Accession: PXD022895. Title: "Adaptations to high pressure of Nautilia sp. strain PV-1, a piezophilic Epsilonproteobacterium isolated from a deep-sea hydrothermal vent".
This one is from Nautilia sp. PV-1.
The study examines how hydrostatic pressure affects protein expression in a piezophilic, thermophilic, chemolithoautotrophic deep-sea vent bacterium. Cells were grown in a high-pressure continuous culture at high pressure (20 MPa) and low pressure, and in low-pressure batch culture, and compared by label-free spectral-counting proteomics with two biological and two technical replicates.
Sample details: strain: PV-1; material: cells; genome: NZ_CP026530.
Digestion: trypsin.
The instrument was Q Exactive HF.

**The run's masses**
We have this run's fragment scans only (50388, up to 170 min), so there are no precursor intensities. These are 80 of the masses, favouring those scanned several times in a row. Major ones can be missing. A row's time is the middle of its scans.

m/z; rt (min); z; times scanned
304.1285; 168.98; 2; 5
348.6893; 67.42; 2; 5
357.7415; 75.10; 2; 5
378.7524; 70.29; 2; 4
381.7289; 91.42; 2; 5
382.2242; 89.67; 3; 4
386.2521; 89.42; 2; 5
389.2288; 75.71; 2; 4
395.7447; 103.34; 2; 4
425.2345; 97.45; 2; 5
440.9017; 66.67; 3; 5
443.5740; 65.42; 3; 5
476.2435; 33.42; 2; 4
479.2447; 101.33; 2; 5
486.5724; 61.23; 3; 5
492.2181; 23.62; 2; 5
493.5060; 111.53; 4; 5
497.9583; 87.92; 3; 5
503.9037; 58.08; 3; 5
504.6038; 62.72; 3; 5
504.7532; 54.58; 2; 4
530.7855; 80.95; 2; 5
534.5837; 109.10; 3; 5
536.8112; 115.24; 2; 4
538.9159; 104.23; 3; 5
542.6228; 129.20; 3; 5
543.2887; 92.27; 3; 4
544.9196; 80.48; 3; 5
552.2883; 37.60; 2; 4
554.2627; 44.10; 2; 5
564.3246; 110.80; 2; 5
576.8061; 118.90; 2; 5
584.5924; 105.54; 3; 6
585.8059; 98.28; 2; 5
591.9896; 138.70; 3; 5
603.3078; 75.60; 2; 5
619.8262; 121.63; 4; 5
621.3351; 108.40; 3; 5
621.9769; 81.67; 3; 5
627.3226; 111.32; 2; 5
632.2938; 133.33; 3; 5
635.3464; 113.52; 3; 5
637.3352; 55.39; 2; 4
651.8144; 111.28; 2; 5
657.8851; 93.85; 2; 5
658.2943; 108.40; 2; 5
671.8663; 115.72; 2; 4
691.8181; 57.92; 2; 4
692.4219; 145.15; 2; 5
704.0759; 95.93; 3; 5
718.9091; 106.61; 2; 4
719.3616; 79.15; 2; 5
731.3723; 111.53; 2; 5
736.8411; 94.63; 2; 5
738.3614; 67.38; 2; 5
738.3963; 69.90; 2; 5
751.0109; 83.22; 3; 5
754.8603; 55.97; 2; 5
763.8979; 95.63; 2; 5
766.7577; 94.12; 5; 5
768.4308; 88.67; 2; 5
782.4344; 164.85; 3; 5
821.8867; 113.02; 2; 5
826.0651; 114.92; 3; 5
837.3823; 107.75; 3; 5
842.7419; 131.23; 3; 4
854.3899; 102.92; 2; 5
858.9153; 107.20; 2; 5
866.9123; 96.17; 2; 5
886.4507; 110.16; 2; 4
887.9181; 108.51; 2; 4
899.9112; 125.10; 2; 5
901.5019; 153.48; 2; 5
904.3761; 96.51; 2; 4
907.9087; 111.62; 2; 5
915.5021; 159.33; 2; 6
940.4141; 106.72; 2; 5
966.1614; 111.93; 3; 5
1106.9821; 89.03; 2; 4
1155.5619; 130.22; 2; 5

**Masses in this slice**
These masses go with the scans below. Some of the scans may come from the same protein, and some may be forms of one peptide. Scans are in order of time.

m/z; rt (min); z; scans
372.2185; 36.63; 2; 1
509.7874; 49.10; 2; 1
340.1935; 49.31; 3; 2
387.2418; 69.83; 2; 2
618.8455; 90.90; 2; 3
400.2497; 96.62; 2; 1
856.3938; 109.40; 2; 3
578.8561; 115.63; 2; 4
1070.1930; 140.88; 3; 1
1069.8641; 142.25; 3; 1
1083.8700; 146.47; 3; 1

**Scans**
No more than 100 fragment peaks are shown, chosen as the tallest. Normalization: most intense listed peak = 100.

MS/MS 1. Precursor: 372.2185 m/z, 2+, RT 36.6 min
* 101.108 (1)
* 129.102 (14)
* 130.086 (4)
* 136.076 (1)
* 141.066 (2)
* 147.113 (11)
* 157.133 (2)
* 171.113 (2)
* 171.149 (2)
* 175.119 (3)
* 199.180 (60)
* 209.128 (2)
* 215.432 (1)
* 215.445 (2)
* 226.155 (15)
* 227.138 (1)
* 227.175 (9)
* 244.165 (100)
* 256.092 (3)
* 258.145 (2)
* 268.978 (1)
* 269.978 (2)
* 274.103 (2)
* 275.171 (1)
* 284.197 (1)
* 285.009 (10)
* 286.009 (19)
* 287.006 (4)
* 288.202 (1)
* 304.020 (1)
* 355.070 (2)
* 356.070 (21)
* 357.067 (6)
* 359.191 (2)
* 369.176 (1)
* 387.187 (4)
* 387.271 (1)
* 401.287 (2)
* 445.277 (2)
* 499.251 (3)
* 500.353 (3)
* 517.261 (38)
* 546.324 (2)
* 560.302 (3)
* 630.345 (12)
Hits:
- LIGTDPK, 99%
Identified fragments:
147.113  y1
244.165  y2
359.191  y3
517.261  y5
630.345  y6
227.175  b2
284.197  b3
129.102  y1-H2O
130.086  y1-NH3
226.155  y2-H2O
227.138  y2-NH3
499.251  y5-H2O
199.180  a2
171.113  int. IG
256.092  int. GTD-H2O
274.103  int. GTD
387.187  int. IGTD
101.108  imm K

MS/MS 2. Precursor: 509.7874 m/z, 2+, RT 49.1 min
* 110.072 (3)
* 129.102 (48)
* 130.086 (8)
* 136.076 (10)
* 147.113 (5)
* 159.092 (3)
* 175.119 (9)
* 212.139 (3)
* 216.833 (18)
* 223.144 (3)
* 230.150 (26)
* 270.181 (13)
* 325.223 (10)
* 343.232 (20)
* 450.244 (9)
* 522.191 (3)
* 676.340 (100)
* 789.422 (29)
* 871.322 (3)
Hits:
- TKIPEQFR, 98%
Identified fragments:
175.119  y1
450.244  y3
676.340  y5
789.422  y6
230.150  b2
343.232  b3
212.139  b2-H2O
325.223  b3-H2O

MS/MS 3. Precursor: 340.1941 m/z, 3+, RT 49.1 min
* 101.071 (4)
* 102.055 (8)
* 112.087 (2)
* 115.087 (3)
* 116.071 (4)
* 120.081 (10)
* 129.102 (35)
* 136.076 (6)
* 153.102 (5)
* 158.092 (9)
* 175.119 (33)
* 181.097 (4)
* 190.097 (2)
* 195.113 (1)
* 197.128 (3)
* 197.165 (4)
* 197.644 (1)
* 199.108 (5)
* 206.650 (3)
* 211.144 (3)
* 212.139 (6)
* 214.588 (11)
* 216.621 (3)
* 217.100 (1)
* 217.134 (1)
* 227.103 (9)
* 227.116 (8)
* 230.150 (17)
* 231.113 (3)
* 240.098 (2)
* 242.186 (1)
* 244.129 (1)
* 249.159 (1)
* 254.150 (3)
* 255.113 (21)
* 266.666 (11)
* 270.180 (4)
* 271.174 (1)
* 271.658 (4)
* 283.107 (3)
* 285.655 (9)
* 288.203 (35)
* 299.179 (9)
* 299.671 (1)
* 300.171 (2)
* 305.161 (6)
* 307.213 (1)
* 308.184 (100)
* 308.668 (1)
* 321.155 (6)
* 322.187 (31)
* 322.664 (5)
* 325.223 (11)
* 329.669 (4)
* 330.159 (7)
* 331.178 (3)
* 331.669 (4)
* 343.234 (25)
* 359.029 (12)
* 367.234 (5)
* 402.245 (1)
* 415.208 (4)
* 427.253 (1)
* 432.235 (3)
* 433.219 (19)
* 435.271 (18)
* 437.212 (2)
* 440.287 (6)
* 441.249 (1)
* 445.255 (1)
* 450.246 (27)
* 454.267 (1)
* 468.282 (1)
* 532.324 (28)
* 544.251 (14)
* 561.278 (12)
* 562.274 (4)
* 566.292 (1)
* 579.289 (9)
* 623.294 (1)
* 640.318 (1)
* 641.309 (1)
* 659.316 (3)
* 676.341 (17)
The same neutral mass as scan 2, at another charge and at about the same time. The peaks in common include scan 2's b2, b3, y1, y3 and y5.
Hits:
- TKIPEQFR, 99%
Identified fragments:
175.119  y1
322.187  y2
450.246  y3
579.289  y4
676.341  y5
230.150  b2
343.234  b3
440.287  b4
158.092  y1-NH3
305.161  y2-NH3
432.235  y3-H2O
433.219  y3-NH3
561.278  y4-H2O
659.316  y5-NH3
329.669  y5-H2O^2
330.159  y5-NH3^2
212.139  b2-H2O
325.223  b3-H2O
468.282  int. KIPE
101.071  imm Q
102.055  imm E
112.087  imm R-NH3
120.081  imm F

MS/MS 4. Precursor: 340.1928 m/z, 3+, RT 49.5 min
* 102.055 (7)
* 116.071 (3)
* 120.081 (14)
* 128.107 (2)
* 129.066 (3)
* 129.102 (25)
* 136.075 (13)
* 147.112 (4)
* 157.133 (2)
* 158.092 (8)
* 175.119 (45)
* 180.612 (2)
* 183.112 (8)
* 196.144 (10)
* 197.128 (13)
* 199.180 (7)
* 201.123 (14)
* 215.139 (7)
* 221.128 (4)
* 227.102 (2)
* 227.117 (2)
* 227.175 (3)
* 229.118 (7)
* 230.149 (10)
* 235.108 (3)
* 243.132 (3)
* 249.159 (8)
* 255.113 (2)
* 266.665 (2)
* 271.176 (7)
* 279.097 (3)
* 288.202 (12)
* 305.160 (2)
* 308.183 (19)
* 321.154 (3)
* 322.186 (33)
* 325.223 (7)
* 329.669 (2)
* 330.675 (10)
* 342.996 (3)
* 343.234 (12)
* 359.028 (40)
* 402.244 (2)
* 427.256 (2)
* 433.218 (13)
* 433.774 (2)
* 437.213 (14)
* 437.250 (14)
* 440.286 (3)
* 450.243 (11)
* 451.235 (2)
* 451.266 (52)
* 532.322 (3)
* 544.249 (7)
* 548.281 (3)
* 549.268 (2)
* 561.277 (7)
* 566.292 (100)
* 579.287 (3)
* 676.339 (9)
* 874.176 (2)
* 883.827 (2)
The same neutral mass as scan 2, at another charge and at about the same time. Shared peaks include scan 2's b2, b3, y1, y3 and y5.
Hits:
- TKIPEQFR, 99%
Identified fragments:
175.119  y1
322.186  y2
450.243  y3
579.287  y4
676.339  y5
230.149  b2
343.234  b3
440.286  b4
158.092  y1-NH3
305.160  y2-NH3
433.218  y3-NH3
561.277  y4-H2O
329.669  y5-H2O^2
325.223  b3-H2O
102.055  imm E
120.081  imm F

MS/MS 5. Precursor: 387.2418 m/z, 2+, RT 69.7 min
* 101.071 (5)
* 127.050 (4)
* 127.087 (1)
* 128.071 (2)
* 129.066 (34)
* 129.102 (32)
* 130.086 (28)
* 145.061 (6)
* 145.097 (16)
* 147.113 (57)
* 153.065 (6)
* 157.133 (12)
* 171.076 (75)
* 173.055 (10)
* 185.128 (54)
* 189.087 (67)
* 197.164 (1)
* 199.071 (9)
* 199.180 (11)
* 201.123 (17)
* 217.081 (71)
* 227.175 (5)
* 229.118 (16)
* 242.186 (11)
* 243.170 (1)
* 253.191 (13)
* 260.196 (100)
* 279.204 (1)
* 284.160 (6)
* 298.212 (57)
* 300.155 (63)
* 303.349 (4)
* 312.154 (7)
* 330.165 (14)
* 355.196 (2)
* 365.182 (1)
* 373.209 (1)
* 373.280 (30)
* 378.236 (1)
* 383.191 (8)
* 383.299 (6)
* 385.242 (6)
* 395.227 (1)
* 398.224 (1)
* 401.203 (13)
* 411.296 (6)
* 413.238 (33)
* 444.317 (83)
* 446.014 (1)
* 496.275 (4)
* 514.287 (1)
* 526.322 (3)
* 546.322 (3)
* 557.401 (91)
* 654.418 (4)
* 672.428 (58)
Hits:
- TDIAIIK, 99%
Identified fragments:
147.113  y1
260.196  y2
373.280  y3
444.317  y4
557.401  y5
279.204  y5^2
672.428  y6
217.081  b2
330.165  b3
401.203  b4
514.287  b5
129.102  y1-H2O
130.086  y1-NH3
242.186  y2-H2O
243.170  y2-NH3
654.418  y6-H2O
199.071  b2-H2O
312.154  b3-H2O
383.191  b4-H2O
496.275  b5-H2O
189.087  a2
373.209  a4
378.236  parent-H2O^2
157.133  int. IA-CO
185.128  int. IA
199.180  int. II-CO
201.123  int. DI-CO
227.175  int. II
229.118  int. DI
298.212  int. IAI
300.155  int. DIA
411.296  int. IAII
413.238  int. DIAI

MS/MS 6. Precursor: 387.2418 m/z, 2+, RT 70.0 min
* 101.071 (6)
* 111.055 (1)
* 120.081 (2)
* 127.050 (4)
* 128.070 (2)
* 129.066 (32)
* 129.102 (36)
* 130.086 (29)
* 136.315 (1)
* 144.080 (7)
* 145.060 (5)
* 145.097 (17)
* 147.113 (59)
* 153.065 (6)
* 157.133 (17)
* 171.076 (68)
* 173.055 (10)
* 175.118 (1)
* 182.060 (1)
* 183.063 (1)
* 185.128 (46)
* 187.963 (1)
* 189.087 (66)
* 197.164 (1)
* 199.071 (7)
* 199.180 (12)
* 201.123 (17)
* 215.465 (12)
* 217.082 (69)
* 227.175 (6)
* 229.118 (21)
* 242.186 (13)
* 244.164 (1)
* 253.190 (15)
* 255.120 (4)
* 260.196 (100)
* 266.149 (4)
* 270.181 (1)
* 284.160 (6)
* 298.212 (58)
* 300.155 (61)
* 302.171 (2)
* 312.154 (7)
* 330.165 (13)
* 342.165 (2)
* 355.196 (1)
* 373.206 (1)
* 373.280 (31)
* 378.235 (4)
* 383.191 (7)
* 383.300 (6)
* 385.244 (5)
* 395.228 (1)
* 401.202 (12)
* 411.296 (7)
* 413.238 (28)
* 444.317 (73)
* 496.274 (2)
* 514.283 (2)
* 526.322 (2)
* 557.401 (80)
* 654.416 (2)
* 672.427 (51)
The same precursor as scan 5 and at about the same time. Shared peaks include scan 5's b4, b5, y1, y2, y3, y4, y5 and y6.
Hits:
- TDIAIIK, 99%
Identified fragments:
147.113  y1
260.196  y2
373.280  y3
444.317  y4
557.401  y5
672.427  y6
217.082  b2
330.165  b3
401.202  b4
514.283  b5
129.102  y1-H2O
130.086  y1-NH3
242.186  y2-H2O
654.416  y6-H2O
199.071  b2-H2O
312.154  b3-H2O
383.191  b4-H2O
496.274  b5-H2O
189.087  a2
302.171  a3
373.206  a4
378.235  parent-H2O^2
157.133  int. IA-CO
185.128  int. IA
199.180  int. II-CO
201.123  int. DI-CO
227.175  int. II
229.118  int. DI
298.212  int. IAI
300.155  int. DIA
411.296  int. IAII
413.238  int. DIAI

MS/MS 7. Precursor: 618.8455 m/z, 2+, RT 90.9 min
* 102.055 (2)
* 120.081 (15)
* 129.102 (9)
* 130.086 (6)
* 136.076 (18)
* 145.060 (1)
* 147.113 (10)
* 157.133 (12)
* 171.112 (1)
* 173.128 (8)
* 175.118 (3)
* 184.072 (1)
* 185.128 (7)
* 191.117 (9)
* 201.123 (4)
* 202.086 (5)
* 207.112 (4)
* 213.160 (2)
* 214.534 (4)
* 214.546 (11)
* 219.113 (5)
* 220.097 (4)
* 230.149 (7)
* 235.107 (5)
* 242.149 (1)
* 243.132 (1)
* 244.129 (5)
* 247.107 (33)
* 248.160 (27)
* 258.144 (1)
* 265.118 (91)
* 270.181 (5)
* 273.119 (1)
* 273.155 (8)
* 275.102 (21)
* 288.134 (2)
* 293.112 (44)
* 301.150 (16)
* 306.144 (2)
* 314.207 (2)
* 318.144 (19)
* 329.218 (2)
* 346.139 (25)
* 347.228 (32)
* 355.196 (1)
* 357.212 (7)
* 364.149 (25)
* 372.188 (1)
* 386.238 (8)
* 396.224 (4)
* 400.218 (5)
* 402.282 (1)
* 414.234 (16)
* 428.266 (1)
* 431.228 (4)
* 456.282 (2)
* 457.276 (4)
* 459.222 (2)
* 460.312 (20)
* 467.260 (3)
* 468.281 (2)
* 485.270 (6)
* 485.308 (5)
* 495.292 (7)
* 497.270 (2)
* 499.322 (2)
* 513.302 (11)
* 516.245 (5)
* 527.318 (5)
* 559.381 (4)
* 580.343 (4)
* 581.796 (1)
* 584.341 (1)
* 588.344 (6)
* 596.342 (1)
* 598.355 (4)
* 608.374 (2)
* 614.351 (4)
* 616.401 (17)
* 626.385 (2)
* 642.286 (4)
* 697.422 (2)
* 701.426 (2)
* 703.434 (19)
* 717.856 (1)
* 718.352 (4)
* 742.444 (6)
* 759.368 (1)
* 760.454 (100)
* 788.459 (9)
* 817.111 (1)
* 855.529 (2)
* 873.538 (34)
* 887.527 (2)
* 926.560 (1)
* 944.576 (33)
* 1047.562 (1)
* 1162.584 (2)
Hits:
- EYALGSGVIVTK, 99%
Identified fragments:
147.113  y1
248.160  y2
347.228  y3
460.312  y4
559.381  y5
616.401  y6
703.434  y7
760.454  y8
873.538  y9
944.576  y10
293.112  b2
364.149  b3
129.102  y1-H2O
130.086  y1-NH3
230.149  y2-H2O
329.218  y3-H2O
742.444  y8-H2O
855.529  y9-H2O
428.266  y9-H2O^2
926.560  y10-H2O
275.102  b2-H2O
346.139  b3-H2O
459.222  b4-H2O
516.245  b5-H2O
759.368  b8-H2O
102.055  a1
265.118  a2
145.060  int. GS
157.133  int. AL-CO
171.112  int. LG
173.128  int. VT-CO
185.128  int. AL
201.123  int. VT
207.112  int. YA-CO
213.160  int. VI
235.107  int. YA
242.149  int. ALG
244.129  int. SGV
258.144  int. LGS
270.181  int. GVI
301.150  int. GSGV
314.207  int. IVT
357.212  int. SGVI
136.076  imm Y

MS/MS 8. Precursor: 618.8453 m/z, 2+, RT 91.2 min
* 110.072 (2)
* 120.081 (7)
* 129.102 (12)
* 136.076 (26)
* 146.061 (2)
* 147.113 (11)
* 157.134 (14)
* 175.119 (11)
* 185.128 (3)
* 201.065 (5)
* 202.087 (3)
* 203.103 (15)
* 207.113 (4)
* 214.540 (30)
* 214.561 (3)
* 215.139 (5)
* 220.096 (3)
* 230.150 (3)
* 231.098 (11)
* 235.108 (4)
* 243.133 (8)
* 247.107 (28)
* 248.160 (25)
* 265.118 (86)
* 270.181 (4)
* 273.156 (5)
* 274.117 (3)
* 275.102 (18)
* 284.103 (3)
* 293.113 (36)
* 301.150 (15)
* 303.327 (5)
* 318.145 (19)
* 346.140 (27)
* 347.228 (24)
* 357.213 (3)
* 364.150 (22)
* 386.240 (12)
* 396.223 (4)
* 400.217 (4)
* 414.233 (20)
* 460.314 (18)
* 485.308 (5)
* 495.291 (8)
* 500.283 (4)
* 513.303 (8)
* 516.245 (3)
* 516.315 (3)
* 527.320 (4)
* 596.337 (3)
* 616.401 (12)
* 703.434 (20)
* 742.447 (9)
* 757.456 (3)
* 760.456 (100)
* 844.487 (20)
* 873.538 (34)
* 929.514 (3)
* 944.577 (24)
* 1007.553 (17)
The same precursor as scan 7 and at about the same time. Recurring here: scan 7's y2, y3, y4, y6, y7, y8, y9 and y10.
Hits:
- EYALGSGVIVTK, 99%
Identified fragments:
147.113  y1
248.160  y2
347.228  y3
460.314  y4
616.401  y6
703.434  y7
760.456  y8
873.538  y9
944.577  y10
293.113  b2
364.150  b3
129.102  y1-H2O
230.150  y2-H2O
742.447  y8-H2O
275.102  b2-H2O
346.140  b3-H2O
516.245  b5-H2O
265.118  a2
157.134  int. AL-CO
185.128  int. AL
207.113  int. YA-CO
235.108  int. YA
270.181  int. GVI
301.150  int. GSGV
357.213  int. SGVI
136.076  imm Y

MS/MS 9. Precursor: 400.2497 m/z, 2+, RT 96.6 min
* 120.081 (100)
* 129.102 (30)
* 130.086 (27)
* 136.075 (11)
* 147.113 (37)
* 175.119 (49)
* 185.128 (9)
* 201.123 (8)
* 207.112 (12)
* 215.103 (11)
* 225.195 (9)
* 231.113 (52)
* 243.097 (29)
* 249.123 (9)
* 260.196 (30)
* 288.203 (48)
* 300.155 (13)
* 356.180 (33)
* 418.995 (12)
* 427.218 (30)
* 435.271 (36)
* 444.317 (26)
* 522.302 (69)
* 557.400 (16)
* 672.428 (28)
Against scan 5, the neutral mass is about 26.02 Da heavier. The peaks in common include scan 5's y1, y2, y4, y5 and y6. Moved by the same mass: that scan's b2 to 243.097, b3 to 356.180, b4 to 427.218.
Hits:
- (+26)-TDIAIIK, 85%
- another sequence or form, 15%
Identified fragments:
147.113  y1
260.196  y2
444.317  y4
557.400  y5
672.428  y6
243.097  b2
356.180  b3
427.218  b4
129.102  y1-H2O
130.086  y1-NH3
215.103  a2
185.128  int. IA
300.155  int. DIA

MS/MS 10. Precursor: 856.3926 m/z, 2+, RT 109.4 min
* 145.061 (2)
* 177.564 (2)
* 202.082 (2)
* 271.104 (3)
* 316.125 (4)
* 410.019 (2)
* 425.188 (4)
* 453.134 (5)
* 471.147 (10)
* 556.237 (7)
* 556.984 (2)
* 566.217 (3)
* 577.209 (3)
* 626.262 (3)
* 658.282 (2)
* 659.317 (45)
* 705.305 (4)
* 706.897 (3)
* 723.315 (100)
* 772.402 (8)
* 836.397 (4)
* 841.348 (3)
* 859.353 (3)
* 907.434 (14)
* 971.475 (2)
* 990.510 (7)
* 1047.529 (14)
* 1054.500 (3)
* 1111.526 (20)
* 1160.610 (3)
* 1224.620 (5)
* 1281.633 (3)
Hits:
- SGGNN(deam)GIGFAIPSNM(ox)MK, 85%
- another sequence or form, 15%
Identified fragments:
425.188  y3
626.262  y5
723.315  y6
836.397  y7
907.434  y8
1054.500  y9
1111.526  y10
1224.620  y11
1281.633  y12
145.061  b2
202.082  b3
316.125  b4
658.282  b8
659.317  y6-CH4SO
705.305  y6-H2O
772.402  y7-CH4SO
990.510  y9-CH4SO
1047.529  y10-CH4SO
1160.610  y11-CH4SO
471.147  b6-NH3
859.353  b10-NH3
577.209  int. PSNM(ox)M

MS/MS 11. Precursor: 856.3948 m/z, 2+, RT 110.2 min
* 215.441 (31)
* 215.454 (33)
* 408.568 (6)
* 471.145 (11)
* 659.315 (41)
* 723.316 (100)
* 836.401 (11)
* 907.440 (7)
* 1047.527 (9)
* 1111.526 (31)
Same precursor as scan 10. Shared peaks include scan 10's y6, y7, y8 and y10.
Hits:
- SGGNN(deam)GIGFAIPSNM(ox)MK, 70%
- SGGN(deam)NGIGFAIPSNM(ox)MK, 20%
Identified fragments under the best match:
723.316  y6
836.401  y7
907.440  y8
1111.526  y10
659.315  y6-CH4SO
1047.527  y10-CH4SO
471.145  b6-NH3

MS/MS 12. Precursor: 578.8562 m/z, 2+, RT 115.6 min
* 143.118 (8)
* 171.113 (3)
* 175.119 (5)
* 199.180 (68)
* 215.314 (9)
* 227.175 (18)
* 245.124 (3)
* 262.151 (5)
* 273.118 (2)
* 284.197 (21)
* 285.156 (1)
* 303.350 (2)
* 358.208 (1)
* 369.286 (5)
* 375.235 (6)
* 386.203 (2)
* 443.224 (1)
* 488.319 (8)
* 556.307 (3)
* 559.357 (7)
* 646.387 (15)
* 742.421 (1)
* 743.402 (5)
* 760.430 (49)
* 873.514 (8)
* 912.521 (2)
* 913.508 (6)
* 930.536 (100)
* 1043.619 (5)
Hits:
- LIGINSAIISR, 99%
Identified fragments:
175.119  y1
262.151  y2
375.235  y3
488.319  y4
559.357  y5
646.387  y6
760.430  y7
873.514  y8
930.536  y9
1043.619  y10
227.175  b2
284.197  b3
245.124  y2-NH3
358.208  y3-NH3
742.421  y7-H2O
743.402  y7-NH3
912.521  y9-H2O
913.508  y9-NH3
199.180  a2
143.118  int. IG-CO
171.113  int. IG
273.118  int. NSA
285.156  int. GIN
386.203  int. INSA

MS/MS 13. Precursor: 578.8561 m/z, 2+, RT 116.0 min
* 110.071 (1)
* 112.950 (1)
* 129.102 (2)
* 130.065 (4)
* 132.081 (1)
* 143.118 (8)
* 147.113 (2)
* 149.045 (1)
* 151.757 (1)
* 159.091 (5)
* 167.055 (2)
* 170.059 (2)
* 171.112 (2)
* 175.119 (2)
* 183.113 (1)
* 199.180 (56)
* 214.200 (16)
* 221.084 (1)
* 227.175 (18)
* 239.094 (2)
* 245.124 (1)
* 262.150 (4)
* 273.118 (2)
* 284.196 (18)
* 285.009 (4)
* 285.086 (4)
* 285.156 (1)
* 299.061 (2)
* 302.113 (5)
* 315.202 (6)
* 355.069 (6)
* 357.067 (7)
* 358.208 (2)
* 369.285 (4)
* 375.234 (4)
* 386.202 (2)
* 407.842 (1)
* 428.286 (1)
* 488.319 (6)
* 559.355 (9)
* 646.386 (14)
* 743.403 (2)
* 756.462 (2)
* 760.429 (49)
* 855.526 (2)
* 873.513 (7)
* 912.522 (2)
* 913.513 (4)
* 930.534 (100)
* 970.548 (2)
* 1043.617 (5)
The same precursor as scan 12 and at about the same time. Shared peaks include that scan's y3, y4, y5, y6, y7, y8, y9 and y10.
Hits:
- LIGINSAIISR, 99%
Identified fragments:
175.119  y1
262.150  y2
375.234  y3
488.319  y4
559.355  y5
646.386  y6
760.429  y7
873.513  y8
930.534  y9
1043.617  y10
227.175  b2
284.196  b3
245.124  y2-NH3
358.208  y3-NH3
743.403  y7-NH3
912.522  y9-H2O
913.513  y9-NH3
199.180  a2
143.118  int. IG-CO
171.112  int. IG
273.118  int. NSA
285.156  int. GIN
386.202  int. INSA

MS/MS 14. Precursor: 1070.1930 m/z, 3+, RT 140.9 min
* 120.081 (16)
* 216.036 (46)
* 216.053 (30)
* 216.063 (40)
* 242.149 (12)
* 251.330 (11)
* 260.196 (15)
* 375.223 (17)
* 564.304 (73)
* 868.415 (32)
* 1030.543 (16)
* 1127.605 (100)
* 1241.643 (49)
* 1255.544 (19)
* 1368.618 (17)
Hits:
- TSIGLN(deam)DYENFIQTDAAINPGNSGGALVDLK, 30%
- TSIGLNDYEN(deam)FIQTDAAINPGNSGGALVDLK, 25%
- another sequence or form, 45%
Identified fragments under the best match:
260.196  y2
375.223  y3
1030.543  y11
1127.605  y12
564.304  y12^2
1241.643  y13
1255.544  b11
1368.618  b12
242.149  int. IQ
120.081  imm F

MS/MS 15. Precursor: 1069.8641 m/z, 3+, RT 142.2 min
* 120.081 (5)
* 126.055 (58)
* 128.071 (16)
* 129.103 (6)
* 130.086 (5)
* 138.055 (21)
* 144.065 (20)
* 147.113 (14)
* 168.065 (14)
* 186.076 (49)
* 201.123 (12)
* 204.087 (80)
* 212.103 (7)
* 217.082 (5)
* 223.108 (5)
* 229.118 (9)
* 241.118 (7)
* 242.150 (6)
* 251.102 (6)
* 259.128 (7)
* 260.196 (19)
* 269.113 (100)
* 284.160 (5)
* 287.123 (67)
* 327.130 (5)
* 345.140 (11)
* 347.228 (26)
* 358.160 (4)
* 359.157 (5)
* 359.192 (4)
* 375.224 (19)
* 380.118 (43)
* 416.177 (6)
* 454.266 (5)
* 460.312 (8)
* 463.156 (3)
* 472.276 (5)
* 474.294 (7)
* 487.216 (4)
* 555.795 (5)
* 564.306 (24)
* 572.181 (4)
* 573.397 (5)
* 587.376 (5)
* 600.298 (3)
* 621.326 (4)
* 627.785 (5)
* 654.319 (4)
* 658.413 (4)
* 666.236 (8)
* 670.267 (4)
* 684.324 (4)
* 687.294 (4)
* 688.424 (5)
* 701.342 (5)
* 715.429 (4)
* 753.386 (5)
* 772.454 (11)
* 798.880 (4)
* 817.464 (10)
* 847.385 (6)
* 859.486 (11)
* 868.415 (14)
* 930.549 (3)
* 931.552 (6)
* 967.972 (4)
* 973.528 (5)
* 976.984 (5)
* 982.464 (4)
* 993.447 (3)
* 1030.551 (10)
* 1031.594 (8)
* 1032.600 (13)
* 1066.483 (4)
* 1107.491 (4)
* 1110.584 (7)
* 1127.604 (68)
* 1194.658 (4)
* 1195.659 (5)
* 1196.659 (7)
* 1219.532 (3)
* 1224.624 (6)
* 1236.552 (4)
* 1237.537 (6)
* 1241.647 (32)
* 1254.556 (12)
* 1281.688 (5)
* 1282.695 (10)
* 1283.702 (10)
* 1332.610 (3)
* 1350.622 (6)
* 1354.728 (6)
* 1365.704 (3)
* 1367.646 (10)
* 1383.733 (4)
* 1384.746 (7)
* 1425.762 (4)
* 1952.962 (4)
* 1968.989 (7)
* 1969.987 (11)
Hits:
- TSIGLNDYENFIQTDAAINPGNSGGALVDLK, 99%
Identified fragments:
147.113  y1
260.196  y2
375.224  y3
474.294  y4
587.376  y5
658.413  y6
715.429  y7
772.454  y8
859.486  y9
973.528  y10
1030.551  y11
1127.604  y12
564.306  y12^2
1241.647  y13
621.326  y13^2
1354.728  y14
1425.762  y15
359.192  b4
472.276  b5
701.342  b7
993.447  b9
1107.491  b10
1254.556  b11
1367.646  b12
129.103  y1-H2O
130.086  y1-NH3
1110.584  y12-NH3
555.795  y12-NH3^2
1224.624  y13-NH3
284.160  b3-H2O
454.266  b5-H2O
684.324  b7-NH3
847.385  b8-NH3
1236.552  b11-H2O
1237.537  b11-NH3
1350.622  b12-NH3
242.150  int. GAL
327.130  int. QTD-H2O
345.140  int. QTD
359.157  int. TDAA
416.177  int. QTDA
120.081  imm F

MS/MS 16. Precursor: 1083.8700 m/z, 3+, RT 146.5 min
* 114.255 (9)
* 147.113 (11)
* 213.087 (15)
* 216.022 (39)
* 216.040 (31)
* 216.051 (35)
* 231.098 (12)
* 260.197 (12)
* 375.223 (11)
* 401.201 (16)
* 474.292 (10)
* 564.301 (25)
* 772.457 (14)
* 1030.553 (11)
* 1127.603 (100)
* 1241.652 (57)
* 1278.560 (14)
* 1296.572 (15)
Hits:
- (ac)-TSIGLNDYENFIQTDAAINPGNSGGALVDLK, 40%
- another sequence or form, 60%
Identified fragments:
147.113  y1
260.197  y2
375.223  y3
474.292  y4
772.457  y8
1030.553  y11
1127.603  y12
564.301  y12^2
1241.652  y13
231.098  b2
401.201  b4
1296.572  b11
213.087  b2-H2O
1278.560  b11-H2O

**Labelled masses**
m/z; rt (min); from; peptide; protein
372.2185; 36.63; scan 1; LIGTDPK; Serine protease (B9L778)
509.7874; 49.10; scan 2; TKIPEQFR; Serine protease (B9L778)
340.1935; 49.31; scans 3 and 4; TKIPEQFR; Serine protease (B9L778)
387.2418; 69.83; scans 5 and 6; TDIAIIK; Serine protease (B9L778)
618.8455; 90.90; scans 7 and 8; EYALGSGVIVTK; Serine protease (B9L778)
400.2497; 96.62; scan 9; (+26)-TDIAIIK; Serine protease (B9L778)
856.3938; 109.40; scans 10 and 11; SGGNN(deam)GIGFAIPSNM(ox)MK; Serine protease (B9L778)
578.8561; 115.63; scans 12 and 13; LIGINSAIISR; Serine protease (B9L778)
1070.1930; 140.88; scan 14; TSIGLN(deam)DYENFIQTDAAINPGNSGGALVDLK (only a guess); Serine protease (B9L778), if the peptide is right
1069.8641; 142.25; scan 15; TSIGLNDYENFIQTDAAINPGNSGGALVDLK; Serine protease (B9L778)
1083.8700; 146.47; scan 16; (ac)-TSIGLNDYENFIQTDAAINPGNSGGALVDLK (only a guess); Serine protease (B9L778), if the peptide is right

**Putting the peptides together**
- Scans 1, 2, 3, 4, 5, 6, 7, 8, 9, 10, 11, 12, 13 and 15: 7 peptides of Serine protease (NAMH_0044, B9L778, Nautilia profundicola). These scans cover residues 64-71, 98-109, 140-153, 200-230 and 233-260 of its 461 residues. Scans 14 and 16 may belong here too.